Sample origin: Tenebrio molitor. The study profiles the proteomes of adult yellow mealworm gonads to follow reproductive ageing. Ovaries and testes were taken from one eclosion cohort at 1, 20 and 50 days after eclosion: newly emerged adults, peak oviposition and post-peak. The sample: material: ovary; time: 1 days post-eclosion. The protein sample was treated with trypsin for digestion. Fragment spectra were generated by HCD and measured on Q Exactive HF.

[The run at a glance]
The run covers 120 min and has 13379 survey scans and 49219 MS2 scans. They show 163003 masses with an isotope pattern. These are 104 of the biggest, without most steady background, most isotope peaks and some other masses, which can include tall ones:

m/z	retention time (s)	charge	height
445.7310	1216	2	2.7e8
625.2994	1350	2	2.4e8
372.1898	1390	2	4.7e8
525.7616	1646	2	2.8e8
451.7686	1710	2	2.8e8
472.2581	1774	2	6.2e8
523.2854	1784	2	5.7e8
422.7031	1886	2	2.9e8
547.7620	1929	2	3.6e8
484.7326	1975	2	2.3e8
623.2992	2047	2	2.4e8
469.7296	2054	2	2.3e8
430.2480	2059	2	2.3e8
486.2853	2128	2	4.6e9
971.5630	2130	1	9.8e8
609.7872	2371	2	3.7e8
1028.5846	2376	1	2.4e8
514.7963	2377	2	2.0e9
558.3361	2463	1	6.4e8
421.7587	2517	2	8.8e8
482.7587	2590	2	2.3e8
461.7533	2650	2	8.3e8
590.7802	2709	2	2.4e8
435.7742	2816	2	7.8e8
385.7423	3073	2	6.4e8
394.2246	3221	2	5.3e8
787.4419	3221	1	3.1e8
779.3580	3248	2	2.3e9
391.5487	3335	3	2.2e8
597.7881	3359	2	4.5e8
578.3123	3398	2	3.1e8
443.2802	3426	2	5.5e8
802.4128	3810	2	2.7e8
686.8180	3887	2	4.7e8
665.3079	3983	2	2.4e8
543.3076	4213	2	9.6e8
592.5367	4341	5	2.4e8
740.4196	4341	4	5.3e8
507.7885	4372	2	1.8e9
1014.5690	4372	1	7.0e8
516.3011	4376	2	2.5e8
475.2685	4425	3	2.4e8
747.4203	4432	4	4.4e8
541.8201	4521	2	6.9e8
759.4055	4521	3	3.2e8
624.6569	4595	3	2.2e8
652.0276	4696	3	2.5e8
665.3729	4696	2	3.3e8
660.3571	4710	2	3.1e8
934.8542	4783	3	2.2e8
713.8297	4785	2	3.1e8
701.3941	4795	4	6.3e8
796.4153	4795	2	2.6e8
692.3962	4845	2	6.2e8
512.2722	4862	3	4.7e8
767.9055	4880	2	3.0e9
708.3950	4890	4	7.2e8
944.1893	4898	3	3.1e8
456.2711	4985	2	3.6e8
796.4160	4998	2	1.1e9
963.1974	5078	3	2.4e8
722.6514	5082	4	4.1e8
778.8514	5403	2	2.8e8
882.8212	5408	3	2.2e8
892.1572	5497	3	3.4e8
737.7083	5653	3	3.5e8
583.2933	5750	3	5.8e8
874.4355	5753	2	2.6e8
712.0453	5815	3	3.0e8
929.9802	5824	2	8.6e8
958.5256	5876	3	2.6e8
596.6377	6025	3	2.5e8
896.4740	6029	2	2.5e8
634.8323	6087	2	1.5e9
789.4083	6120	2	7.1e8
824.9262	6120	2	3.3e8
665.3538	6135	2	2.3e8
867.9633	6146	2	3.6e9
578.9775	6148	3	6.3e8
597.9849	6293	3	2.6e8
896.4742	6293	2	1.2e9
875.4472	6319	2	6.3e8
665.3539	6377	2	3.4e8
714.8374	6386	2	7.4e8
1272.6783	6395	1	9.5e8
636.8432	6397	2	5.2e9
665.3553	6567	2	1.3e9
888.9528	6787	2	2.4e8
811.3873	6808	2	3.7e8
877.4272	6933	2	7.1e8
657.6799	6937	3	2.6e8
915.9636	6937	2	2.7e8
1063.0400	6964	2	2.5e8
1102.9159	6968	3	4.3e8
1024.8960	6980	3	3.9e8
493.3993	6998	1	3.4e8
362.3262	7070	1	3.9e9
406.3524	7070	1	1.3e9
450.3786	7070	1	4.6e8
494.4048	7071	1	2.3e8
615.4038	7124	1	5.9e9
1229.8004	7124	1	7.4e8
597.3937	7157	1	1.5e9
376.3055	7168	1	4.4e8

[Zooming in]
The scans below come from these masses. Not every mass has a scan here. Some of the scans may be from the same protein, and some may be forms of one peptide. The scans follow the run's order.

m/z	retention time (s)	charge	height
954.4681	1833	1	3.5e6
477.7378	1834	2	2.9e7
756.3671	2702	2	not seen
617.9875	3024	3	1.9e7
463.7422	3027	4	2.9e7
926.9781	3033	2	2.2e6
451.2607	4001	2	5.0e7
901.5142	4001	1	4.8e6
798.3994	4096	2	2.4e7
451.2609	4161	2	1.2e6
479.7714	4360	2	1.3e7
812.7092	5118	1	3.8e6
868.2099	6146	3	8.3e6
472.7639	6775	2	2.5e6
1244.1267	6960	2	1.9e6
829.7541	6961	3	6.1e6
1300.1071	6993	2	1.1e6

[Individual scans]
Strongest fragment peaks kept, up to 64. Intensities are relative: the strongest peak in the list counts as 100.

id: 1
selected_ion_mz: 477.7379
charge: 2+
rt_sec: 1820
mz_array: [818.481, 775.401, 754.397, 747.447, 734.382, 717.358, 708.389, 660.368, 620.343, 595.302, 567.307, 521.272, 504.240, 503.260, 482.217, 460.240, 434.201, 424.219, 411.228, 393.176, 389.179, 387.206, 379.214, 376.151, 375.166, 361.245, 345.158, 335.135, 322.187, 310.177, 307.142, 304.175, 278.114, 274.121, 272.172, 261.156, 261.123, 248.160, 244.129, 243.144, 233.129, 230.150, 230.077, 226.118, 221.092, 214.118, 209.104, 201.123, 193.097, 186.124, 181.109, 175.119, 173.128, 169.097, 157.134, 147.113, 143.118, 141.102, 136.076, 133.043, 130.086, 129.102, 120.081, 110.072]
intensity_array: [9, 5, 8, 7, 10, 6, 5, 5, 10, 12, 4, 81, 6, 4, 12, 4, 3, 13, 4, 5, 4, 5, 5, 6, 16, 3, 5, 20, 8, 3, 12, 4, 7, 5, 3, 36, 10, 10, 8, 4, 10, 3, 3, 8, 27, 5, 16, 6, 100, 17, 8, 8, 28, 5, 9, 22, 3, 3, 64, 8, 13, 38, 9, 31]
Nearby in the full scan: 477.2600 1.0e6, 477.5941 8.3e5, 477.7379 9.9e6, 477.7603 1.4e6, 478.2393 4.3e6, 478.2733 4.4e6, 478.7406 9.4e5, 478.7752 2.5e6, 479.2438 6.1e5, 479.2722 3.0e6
Peak labels:
a2 193.10
y4 521.27
imm. Y 136.08
y1-H2O 129.10
y2 261.16
b2 221.09
y1 147.11
b3 335.14
internal NV-CO 186.12
internal PYN 375.17
y1-NH3 130.09
y3 424.22
a3 307.14
internal PY 261.12
internal PY-CO 233.13
y5 620.34
y6 734.38
y2-NH3 244.13
internal YN 278.11
y6-NH3 717.36
y4-NH3 504.24
internal NV 214.12
y4-H2O 503.26
y2-H2O 243.14
b4 434.20
Peptide matches:
1) GYNVPYNK, probability 99%
Probably mixed in: HALC[+57.0215]ILTK, 2+, precursor 478.27. Ions: b2 209.10, y2 248.16, b3 322.19, y3 361.25, b4 482.22, b5 595.30, b6 708.39, y6 747.45, y7 818.48

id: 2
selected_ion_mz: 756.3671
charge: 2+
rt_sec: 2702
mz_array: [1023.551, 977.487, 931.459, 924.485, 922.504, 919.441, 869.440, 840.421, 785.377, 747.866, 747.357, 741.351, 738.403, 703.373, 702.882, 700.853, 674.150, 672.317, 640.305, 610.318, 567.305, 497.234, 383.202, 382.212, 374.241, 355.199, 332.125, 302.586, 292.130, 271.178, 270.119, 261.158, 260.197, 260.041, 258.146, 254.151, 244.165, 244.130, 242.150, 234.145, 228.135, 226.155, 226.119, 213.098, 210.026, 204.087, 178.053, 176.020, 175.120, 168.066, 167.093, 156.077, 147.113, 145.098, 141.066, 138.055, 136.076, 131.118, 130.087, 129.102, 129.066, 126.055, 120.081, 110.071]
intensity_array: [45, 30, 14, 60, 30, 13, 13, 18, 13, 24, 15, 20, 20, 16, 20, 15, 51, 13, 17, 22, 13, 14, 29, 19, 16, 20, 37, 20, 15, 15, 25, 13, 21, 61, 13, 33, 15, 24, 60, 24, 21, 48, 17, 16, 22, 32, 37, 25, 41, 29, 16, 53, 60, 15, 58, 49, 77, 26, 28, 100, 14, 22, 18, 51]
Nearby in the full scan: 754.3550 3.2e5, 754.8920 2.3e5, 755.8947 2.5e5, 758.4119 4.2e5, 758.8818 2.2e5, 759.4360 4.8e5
Peak labels:
imm. Y 136.08
y1 156.08
imm. H 110.07
y10 977.49
y4 383.20
y3 270.12
b3 244.13
parent-NH3^2 747.87
internal LGG 228.14
y8 741.35
y9 840.42
y7 640.31
b3-H2O 226.12
y2 213.10
parent-H2O^2 747.36
b6 672.32
internal VTG 258.15
Peptide matches:
1) SGVYQHVTGAELGGH, probability 99%

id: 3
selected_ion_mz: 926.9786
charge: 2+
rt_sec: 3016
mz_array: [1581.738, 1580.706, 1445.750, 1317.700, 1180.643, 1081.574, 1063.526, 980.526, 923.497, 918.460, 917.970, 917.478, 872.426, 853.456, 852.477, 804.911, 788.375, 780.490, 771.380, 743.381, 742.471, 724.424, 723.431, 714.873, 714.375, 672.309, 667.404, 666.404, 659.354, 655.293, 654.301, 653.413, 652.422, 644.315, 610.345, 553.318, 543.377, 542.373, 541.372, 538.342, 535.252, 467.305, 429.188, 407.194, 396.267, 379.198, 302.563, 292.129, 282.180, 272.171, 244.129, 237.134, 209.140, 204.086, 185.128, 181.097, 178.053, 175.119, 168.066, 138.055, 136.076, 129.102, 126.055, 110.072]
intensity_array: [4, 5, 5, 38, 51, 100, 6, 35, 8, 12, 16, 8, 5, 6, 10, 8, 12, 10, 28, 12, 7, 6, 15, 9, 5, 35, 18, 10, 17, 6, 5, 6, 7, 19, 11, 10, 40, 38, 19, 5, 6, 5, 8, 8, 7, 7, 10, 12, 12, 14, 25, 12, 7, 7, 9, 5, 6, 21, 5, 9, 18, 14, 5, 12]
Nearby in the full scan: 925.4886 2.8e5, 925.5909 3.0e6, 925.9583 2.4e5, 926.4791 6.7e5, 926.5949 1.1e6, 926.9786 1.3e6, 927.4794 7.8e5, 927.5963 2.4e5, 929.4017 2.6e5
Peak labels:
y11 1081.57
y12 1180.64
y13 1317.70
b6 672.31
y10 980.53
b7 771.38
b3 244.13
y1 175.12
a6 644.32
imm. Y 136.08
y13^2 659.35
parent-NH3^2 917.97
y7 723.43
internal HV 237.13
internal YQ 292.13
imm. H 110.07
a7 743.38
y6 610.35
y8 852.48
y5 553.32
y14-NH3^2 714.87
internal AI 185.13
parent-H2O^2 917.48
internal YQH 429.19
y15^2 804.91
b4 407.19
y9 923.50
internal HV-CO 209.14
a4 379.20
b6-NH3 655.29
b5 535.25
y14 1445.75
y14-H2O^2 714.38
b8 872.43
b6-H2O 654.30
Peptide matches:
1) SGVYQHVTGAELGGHAIR selected as M+1, probability 99%

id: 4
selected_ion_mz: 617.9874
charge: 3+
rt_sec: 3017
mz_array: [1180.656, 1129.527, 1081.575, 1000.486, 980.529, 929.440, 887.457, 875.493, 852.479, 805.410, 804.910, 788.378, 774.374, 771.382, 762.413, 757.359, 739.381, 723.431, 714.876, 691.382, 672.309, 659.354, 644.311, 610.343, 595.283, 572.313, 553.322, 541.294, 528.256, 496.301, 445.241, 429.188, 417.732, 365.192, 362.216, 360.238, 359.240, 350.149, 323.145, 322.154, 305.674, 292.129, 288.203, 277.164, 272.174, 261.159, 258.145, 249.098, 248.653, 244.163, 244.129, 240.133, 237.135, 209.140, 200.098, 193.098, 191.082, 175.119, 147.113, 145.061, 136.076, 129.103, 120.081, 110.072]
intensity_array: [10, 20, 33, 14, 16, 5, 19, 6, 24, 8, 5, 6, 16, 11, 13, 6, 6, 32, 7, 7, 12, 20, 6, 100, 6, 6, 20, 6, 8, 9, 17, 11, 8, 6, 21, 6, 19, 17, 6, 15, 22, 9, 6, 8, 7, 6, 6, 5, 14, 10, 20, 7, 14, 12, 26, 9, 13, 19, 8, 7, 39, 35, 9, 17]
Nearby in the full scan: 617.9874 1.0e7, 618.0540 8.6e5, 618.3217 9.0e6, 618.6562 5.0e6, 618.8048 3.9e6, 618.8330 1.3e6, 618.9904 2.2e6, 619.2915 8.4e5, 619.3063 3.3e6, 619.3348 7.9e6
Relative to scan 2, this peptide measures about 340.22 Da heavier. Recurring here: that scan's b3 and b6. Shifted by that mass: scan 2's y1 to 496.30 (y4 here), y2 to 553.32 (y5 here), y3 to 610.34 (y6 here), y4 to 723.43 (y7 here), y7 to 980.53 (y10 here).
Peak labels:
y6 610.34
imm. Y 136.08
y11 1081.58
y7 723.43
y6^2 305.67
y7^2 362.22
b3 244.13
y5 553.32
y13^2 659.35
b11 1129.53
y3 359.24
y1 175.12
imm. H 110.07
y10 980.53
y4^2 248.65
internal HV 237.14
b10 1000.49
b6 672.31
internal HV-CO 209.14
b7 771.38
internal YQH 429.19
y12 1180.66
internal YQ 292.13
y4 496.30
y5^2 277.16
y8-H2O^2 417.73
y15^2 isotope 805.41
internal VYQH 528.26
b2 145.06
internal VTG-H2O 240.13
y14-NH3^2 714.88
internal QHV 365.19
y11^2 541.29
internal VTG 258.15
a6 644.31
y2 288.20
internal GGHA 323.15
y15^2 804.91
b9 929.44
Peptide matches:
1) SGVYQHVTGAELGGHAIR, probability 99%

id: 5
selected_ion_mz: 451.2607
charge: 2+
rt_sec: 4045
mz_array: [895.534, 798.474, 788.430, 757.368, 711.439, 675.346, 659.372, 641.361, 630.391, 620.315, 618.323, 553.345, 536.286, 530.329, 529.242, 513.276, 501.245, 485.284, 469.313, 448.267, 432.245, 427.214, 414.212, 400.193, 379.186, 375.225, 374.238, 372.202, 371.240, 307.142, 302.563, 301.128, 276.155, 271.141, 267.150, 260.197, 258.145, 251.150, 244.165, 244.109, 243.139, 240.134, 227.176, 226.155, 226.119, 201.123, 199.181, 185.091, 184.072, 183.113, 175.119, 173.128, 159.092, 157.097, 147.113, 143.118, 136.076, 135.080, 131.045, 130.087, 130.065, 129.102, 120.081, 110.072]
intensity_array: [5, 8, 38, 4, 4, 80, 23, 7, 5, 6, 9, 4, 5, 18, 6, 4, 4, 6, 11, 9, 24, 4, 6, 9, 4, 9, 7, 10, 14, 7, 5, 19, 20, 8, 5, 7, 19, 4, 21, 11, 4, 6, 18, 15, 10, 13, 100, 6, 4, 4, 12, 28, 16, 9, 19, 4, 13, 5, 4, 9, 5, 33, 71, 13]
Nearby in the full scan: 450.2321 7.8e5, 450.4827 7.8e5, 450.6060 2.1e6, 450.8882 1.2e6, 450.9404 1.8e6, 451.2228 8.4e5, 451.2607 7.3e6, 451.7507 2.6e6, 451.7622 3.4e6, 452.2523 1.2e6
Peak labels:
a2 199.18
y6 675.35
y7 788.43
y1-H2O 129.10
y4 432.25
y2 276.16
y1 147.11
internal GWG 301.13
y2-H2O 258.15
b2 227.18
imm. W 159.09
internal GW 244.11
internal GV 157.10
y1-NH3 130.09
y3 375.23
y5 618.32
internal LGWG 414.21
Peptide matches:
1) ILGWGVEK, probability 99%

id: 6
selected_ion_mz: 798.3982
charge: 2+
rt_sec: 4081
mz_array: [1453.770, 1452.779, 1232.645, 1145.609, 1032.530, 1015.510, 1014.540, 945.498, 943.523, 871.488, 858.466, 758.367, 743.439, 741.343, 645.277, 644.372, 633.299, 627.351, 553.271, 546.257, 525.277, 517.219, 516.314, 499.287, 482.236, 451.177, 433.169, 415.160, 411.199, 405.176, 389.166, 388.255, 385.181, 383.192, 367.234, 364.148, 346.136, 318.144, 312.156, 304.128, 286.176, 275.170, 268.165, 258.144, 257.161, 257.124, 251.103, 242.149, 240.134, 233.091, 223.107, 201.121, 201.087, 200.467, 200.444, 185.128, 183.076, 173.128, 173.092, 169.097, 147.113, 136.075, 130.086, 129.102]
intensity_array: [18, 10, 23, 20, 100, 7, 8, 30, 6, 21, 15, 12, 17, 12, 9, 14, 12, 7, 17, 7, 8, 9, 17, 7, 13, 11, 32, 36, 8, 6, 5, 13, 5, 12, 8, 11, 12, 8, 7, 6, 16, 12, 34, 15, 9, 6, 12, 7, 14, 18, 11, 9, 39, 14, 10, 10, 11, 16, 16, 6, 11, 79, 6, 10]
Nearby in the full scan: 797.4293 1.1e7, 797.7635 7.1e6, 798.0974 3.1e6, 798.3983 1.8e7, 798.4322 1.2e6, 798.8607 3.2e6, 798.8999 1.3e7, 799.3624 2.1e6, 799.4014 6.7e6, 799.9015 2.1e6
Peak labels:
y9 1032.53
imm. Y 136.08
b2 201.09
b4-H2O 433.17
y8 945.50
y11 1232.65
y10 1145.61
internal YS-H2O 233.09
y6 743.44
y4 516.31
a2 173.09
y2-NH3 258.14
y7 858.47
y5 644.37
y3 388.26
y2 275.17
b3-H2O 346.14
internal YS 251.10
b3 364.15
b2-H2O 183.08
internal YS-CO 223.11
y1 147.11
b4 451.18
y1-H2O 129.10
y2-H2O 257.16
y5-NH3 627.35
y9-NH3 1015.51
b5-H2O 546.26
internal QI 242.15
y4-NH3 499.29
y1-NH3 130.09
internal QQ 257.12
internal SSDV 389.17
Peptide matches:
1) EAYSISSDVQQIQK, probability 99%

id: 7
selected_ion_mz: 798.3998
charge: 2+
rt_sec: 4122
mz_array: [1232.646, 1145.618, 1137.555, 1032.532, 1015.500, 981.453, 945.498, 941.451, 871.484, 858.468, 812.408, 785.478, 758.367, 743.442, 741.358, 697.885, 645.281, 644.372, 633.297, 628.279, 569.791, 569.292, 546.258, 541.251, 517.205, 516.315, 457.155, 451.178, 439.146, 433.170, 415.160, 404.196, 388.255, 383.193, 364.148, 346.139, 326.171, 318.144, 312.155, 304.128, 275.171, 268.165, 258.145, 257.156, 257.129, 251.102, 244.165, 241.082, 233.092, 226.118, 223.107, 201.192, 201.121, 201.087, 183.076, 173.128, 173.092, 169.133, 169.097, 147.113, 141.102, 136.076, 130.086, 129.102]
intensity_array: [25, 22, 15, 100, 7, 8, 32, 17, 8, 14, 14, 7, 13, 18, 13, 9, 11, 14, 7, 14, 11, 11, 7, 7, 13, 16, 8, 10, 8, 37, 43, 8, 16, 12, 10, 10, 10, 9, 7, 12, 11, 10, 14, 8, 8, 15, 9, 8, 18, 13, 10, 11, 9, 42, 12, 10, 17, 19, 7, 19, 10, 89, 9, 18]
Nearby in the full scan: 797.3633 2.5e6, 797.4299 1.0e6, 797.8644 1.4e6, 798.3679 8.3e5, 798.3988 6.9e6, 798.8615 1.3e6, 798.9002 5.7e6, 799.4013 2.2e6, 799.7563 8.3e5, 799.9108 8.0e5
The same precursor as scan 6. The peaks in common include scan 6's y4, y5, y6, y7, y8, y9, y10 and y11.
Peak labels:
y9 1032.53
imm. Y 136.08
b2 201.09
b4-H2O 433.17
y8 945.50
y11 1232.65
y10 1145.62
y1 147.11
internal YS-H2O 233.09
y1-H2O 129.10
y6 743.44
a2 173.09
y4 516.32
y3 388.26
internal YS 251.10
y2-NH3 258.15
y5 644.37
y7 858.47
b2-H2O 183.08
y2 275.17
b3 364.15
b3-H2O 346.14
b4 451.18
internal YS-CO 223.11
internal SI-CO 173.13
y1-NH3 130.09
internal SI 201.12
y9-NH3 1015.50
b5-H2O 546.26
Peptide matches:
1) EAYSISSDVQQIQK, probability 99%

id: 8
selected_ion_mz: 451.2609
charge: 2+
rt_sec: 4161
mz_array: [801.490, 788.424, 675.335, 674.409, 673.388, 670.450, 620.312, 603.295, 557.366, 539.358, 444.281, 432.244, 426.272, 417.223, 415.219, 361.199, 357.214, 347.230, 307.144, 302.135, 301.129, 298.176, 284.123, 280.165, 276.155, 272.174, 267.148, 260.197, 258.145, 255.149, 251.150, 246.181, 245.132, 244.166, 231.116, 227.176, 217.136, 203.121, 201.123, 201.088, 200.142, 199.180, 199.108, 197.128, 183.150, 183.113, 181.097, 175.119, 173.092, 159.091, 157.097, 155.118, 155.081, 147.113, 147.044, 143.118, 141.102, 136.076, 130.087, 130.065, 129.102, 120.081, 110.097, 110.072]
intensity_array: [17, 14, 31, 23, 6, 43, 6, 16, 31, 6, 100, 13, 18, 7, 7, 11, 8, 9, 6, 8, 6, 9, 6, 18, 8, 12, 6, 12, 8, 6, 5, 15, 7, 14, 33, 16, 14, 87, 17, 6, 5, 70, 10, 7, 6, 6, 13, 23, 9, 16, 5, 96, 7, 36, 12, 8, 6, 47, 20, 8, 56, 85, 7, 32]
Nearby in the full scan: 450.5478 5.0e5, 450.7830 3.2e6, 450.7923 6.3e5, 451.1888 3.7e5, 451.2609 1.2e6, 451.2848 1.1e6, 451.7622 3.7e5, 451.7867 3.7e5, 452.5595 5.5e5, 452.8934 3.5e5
Same precursor as scan 5, but 2 min later. Recurring here: that scan's b2, y1, y2, y4 and y7.
Peak labels:
a2 199.18
y1-H2O 129.10
y1 147.11
y1-NH3 130.09
imm. W 159.09
b2 227.18
y7 788.42
y4 432.24
y3-H2O 357.21
y2-H2O 258.15
y2 276.16
y4-NH3 415.22
Peptide matches:
1) ILGWGVEK, probability 99%
Probably mixed in: VMILPTVK, 2+, precursor 450.78. Ions: b2 231.12, y2 246.18, y3 347.23, y4 444.28, y5 557.37, y6 670.45, y7 801.49

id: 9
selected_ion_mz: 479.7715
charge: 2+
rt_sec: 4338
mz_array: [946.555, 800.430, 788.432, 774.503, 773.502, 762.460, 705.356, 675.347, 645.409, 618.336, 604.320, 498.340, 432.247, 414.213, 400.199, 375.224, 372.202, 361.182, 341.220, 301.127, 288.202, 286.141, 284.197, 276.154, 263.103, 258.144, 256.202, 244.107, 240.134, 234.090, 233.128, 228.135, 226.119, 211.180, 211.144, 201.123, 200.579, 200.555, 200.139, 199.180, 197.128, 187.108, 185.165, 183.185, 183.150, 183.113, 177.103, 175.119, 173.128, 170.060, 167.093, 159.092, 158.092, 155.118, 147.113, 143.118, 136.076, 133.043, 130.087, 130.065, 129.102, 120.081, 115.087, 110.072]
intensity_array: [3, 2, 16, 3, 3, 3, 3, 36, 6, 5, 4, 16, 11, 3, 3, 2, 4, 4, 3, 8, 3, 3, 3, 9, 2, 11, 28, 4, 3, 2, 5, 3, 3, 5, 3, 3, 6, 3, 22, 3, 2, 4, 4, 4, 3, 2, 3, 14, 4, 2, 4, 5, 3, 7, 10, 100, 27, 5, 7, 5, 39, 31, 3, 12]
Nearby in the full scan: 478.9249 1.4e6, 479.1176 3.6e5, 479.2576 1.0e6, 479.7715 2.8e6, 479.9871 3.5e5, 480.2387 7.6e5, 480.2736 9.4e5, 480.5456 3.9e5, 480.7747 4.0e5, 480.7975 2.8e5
Compared with scan 8, this peptide measures about 57.02 Da heavier. Shared peaks include that scan's y1, y2, y4 and y7. Shifted by that mass: that scan's b2 to 284.20.
Peak labels:
a1 143.12
y1-H2O 129.10
y6 675.35
a2 256.20
y7 788.43
y2-H2O 258.14
y4 432.25
y1 147.11
y2 276.15
internal GWG 301.13
y1-NH3 130.09
imm. W 159.09
internal GW 244.11
b3 341.22
b2 284.20
internal GWGV 400.20
internal LGWG 414.21
internal GVE 286.14
y3 375.22
Peptide matches:
1) [+57.0215]-ILGWGVEK, probability 90%

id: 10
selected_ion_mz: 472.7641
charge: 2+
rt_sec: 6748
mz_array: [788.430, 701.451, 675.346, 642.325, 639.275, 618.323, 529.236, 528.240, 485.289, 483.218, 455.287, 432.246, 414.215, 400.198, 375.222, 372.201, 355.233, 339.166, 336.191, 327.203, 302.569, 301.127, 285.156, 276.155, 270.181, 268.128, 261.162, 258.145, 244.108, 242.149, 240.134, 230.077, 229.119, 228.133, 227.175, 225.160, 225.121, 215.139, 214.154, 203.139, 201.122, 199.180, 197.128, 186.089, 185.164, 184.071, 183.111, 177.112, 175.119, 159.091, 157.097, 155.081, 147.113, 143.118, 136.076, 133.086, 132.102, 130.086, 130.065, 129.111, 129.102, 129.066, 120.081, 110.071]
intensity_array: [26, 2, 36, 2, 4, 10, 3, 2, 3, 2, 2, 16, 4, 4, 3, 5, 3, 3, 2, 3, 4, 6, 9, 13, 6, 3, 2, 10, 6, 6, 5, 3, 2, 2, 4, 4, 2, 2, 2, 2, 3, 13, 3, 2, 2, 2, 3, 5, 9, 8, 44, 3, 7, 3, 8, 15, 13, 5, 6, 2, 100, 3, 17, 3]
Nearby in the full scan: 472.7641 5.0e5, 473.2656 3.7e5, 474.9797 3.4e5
Relative to scan 9, the neutral mass is about 14.01 Da lighter. Recurring here: that scan's y1, y2, y3, y4, y6 and y7. Shifted by that mass: scan 9's b2 to 270.18, b3 to 327.20.
Peak labels:
a1 129.10
b1 157.10
y6 675.35
y7 788.43
y4 432.25
y2 276.16
y2-H2O 258.15
y5 618.32
imm. W 159.09
y1 147.11
b2 270.18
internal GW 244.11
y1-NH3 130.09
internal LGWG 414.22
internal GWGV 400.20
internal VE-CO 201.12
b3 327.20
y3 375.22
internal VE 229.12
Peptide matches:
1) [+43.0058]-ILGWGVEK, probability 90%

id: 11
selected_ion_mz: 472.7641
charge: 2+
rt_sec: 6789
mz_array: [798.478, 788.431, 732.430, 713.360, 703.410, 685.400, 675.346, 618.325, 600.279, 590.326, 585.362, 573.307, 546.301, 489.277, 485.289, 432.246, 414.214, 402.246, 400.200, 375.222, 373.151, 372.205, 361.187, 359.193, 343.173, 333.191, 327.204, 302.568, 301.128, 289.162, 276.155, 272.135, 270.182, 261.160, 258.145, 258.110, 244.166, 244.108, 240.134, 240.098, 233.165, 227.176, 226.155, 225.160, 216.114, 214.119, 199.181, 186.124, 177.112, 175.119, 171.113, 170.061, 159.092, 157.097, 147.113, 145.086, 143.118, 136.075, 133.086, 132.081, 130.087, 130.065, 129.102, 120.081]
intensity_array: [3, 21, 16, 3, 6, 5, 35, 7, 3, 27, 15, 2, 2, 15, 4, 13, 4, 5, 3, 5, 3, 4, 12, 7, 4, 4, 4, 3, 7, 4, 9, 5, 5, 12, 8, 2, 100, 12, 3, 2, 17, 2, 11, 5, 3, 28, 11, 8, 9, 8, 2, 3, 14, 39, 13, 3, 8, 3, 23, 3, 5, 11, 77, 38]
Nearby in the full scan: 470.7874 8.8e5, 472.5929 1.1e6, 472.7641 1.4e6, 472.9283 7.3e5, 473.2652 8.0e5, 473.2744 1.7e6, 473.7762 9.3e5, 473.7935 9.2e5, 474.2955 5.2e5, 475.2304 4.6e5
The same precursor as scan 10. Recurring here: scan 10's b3, y1, y2, y3, y4, y5, y6 and y7.
Peak labels:
a1 129.10
b1 157.10
y6 675.35
y7 788.43
imm. W 159.09
y4 432.25
y1 147.11
y2 276.16
y2-H2O 258.15
y5 618.33
internal GWG 301.13
y1-NH3 130.09
b2 270.18
y3 375.22
internal LGWG 414.21
b3 327.20
internal GWGV 400.20
Peptide matches:
1) [+43.0058]-ILGWGVEK, probability 90%

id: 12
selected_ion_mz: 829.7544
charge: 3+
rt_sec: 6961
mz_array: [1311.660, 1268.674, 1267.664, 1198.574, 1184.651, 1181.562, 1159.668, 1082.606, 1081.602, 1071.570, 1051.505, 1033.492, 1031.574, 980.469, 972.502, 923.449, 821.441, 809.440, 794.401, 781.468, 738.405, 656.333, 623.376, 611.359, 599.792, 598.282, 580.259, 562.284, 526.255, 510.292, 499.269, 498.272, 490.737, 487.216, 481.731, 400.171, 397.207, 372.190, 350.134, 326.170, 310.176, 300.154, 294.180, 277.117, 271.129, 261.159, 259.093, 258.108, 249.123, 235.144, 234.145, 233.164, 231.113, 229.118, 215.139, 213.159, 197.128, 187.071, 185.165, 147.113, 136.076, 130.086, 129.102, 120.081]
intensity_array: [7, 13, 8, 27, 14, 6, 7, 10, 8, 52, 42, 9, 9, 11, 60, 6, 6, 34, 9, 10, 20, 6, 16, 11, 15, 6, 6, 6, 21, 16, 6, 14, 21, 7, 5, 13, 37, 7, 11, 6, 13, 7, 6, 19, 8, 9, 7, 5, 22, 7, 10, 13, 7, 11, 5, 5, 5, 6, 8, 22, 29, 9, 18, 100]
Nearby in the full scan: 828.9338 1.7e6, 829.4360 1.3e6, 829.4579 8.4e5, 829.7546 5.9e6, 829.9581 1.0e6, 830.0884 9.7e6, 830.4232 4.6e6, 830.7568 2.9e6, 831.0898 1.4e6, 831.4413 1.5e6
Peak labels:
imm. F 120.08
y8 972.50
y9 1071.57
y3 397.21
y7 809.44
imm. Y 136.08
y1 147.11
y6 738.41
y1-H2O 129.10
y5 623.38
y4 510.29
y10 1184.65
internal FI-CO 233.16
y2 310.18
internal VE 229.12
internal YAD 350.13
y1-NH3 130.09
internal FI 261.16
internal IV-CO 185.17
b2 300.15
internal PVE 326.17
b1 187.07
internal EGA 258.11
internal PV 197.13
internal IV 213.16
Peptide matches:
1) [+57.0215]-EIMTNGPVEGAFIVYADLLSYK, probability 85%
2) E[+57.0215]IMTNGPVEGAFIVYADLLSYK, probability 5%
Same sequence; the site is what is uncertain.

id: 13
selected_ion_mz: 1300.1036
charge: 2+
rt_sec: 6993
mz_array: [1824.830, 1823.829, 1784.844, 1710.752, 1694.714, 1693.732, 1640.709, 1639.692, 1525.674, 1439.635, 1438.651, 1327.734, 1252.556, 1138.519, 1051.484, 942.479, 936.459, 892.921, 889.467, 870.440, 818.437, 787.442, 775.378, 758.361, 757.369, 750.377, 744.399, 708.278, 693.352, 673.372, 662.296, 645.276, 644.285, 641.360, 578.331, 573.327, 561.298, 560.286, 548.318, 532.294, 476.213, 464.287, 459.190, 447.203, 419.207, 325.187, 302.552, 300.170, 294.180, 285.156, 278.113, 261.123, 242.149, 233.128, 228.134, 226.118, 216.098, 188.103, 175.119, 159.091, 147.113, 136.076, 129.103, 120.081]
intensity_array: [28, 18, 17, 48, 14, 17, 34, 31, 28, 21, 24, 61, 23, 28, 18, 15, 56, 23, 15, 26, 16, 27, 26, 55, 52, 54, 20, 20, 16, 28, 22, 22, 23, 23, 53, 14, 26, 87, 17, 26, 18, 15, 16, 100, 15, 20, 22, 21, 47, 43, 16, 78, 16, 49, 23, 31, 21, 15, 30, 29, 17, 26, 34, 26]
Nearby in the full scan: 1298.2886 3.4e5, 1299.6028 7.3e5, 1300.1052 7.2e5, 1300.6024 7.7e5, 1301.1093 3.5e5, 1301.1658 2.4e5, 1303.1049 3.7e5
Peak labels:
internal PYW 447.20
internal PYWL 560.29
internal PY 261.12
y8 936.46
y7 750.38
y5 578.33
b6-H2O 757.37
internal PY-CO 233.13
y15 1710.75
y2 294.18
a3 285.16
y1-H2O 129.10
imm. W 159.09
y13 1525.67
y10 1138.52
y16 isotope 1824.83
internal PYWLI 673.37
y5-NH3 561.30
imm. Y 136.08
imm. F 120.08
b6 775.38
y12 1438.65
b5-H2O 644.29
y11 1252.56
b5 662.30
internal WL 300.17
b2 216.10
y16 1823.83
y9 1051.48
b4 476.21
y15-NH3 1693.73
y1 147.11
y6 693.35
b4-NH3 459.19
b8-NH3 942.48
a2 188.10
y4 464.29
Peptide matches:
1) NTPYWLIANSWNSDWGDNGIFK selected as M+1, probability 99%

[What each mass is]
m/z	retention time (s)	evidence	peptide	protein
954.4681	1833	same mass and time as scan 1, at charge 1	GYNVPYNK	C1 family cathepsin B17 (A0A0B5J1X8)
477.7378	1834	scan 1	GYNVPYNK	C1 family cathepsin B17 (A0A0B5J1X8)
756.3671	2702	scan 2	SGVYQHVTGAELGGH	C1 family cathepsin B17 (A0A0B5J1X8)
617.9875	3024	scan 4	SGVYQHVTGAELGGHAIR	C1 family cathepsin B17 (A0A0B5J1X8)
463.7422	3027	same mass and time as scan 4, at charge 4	SGVYQHVTGAELGGHAIR	C1 family cathepsin B17 (A0A0B5J1X8)
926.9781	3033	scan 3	SGVYQHVTGAELGGHAIR selected as M+1	C1 family cathepsin B17 (A0A0B5J1X8)
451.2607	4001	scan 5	ILGWGVEK	C1 family cathepsin B17 (A0A0B5J1X8)
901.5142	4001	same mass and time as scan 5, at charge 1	ILGWGVEK	C1 family cathepsin B17 (A0A0B5J1X8)
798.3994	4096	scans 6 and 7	EAYSISSDVQQIQK	C1 family cathepsin B17 (A0A0B5J1X8)
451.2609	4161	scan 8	ILGWGVEK	C1 family cathepsin B17 (A0A0B5J1X8)
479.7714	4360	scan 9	[+57.0215]-ILGWGVEK	C1 family cathepsin B17 (A0A0B5J1X8)
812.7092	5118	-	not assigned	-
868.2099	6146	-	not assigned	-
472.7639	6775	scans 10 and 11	[+43.0058]-ILGWGVEK	C1 family cathepsin B17 (A0A0B5J1X8)
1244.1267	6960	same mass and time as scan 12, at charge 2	[+57.0215]-EIMTNGPVEGAFIVYADLLSYK (site uncertain)	C1 family cathepsin B17 (A0A0B5J1X8)
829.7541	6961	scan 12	[+57.0215]-EIMTNGPVEGAFIVYADLLSYK (site uncertain)	C1 family cathepsin B17 (A0A0B5J1X8)
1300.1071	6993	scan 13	NTPYWLIANSWNSDWGDNGIFK selected as M+1	C1 family cathepsin B17 (A0A0B5J1X8)

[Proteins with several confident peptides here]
- Scans 1, 2, 3, 4, 5, 6, 7, 8, 9, 10, 11, 12 and 13: 7 peptides of C1 family cathepsin B17 (A0A0B5J1X8). These scans cover residues 214-221 and 228-311 of its 334 residues.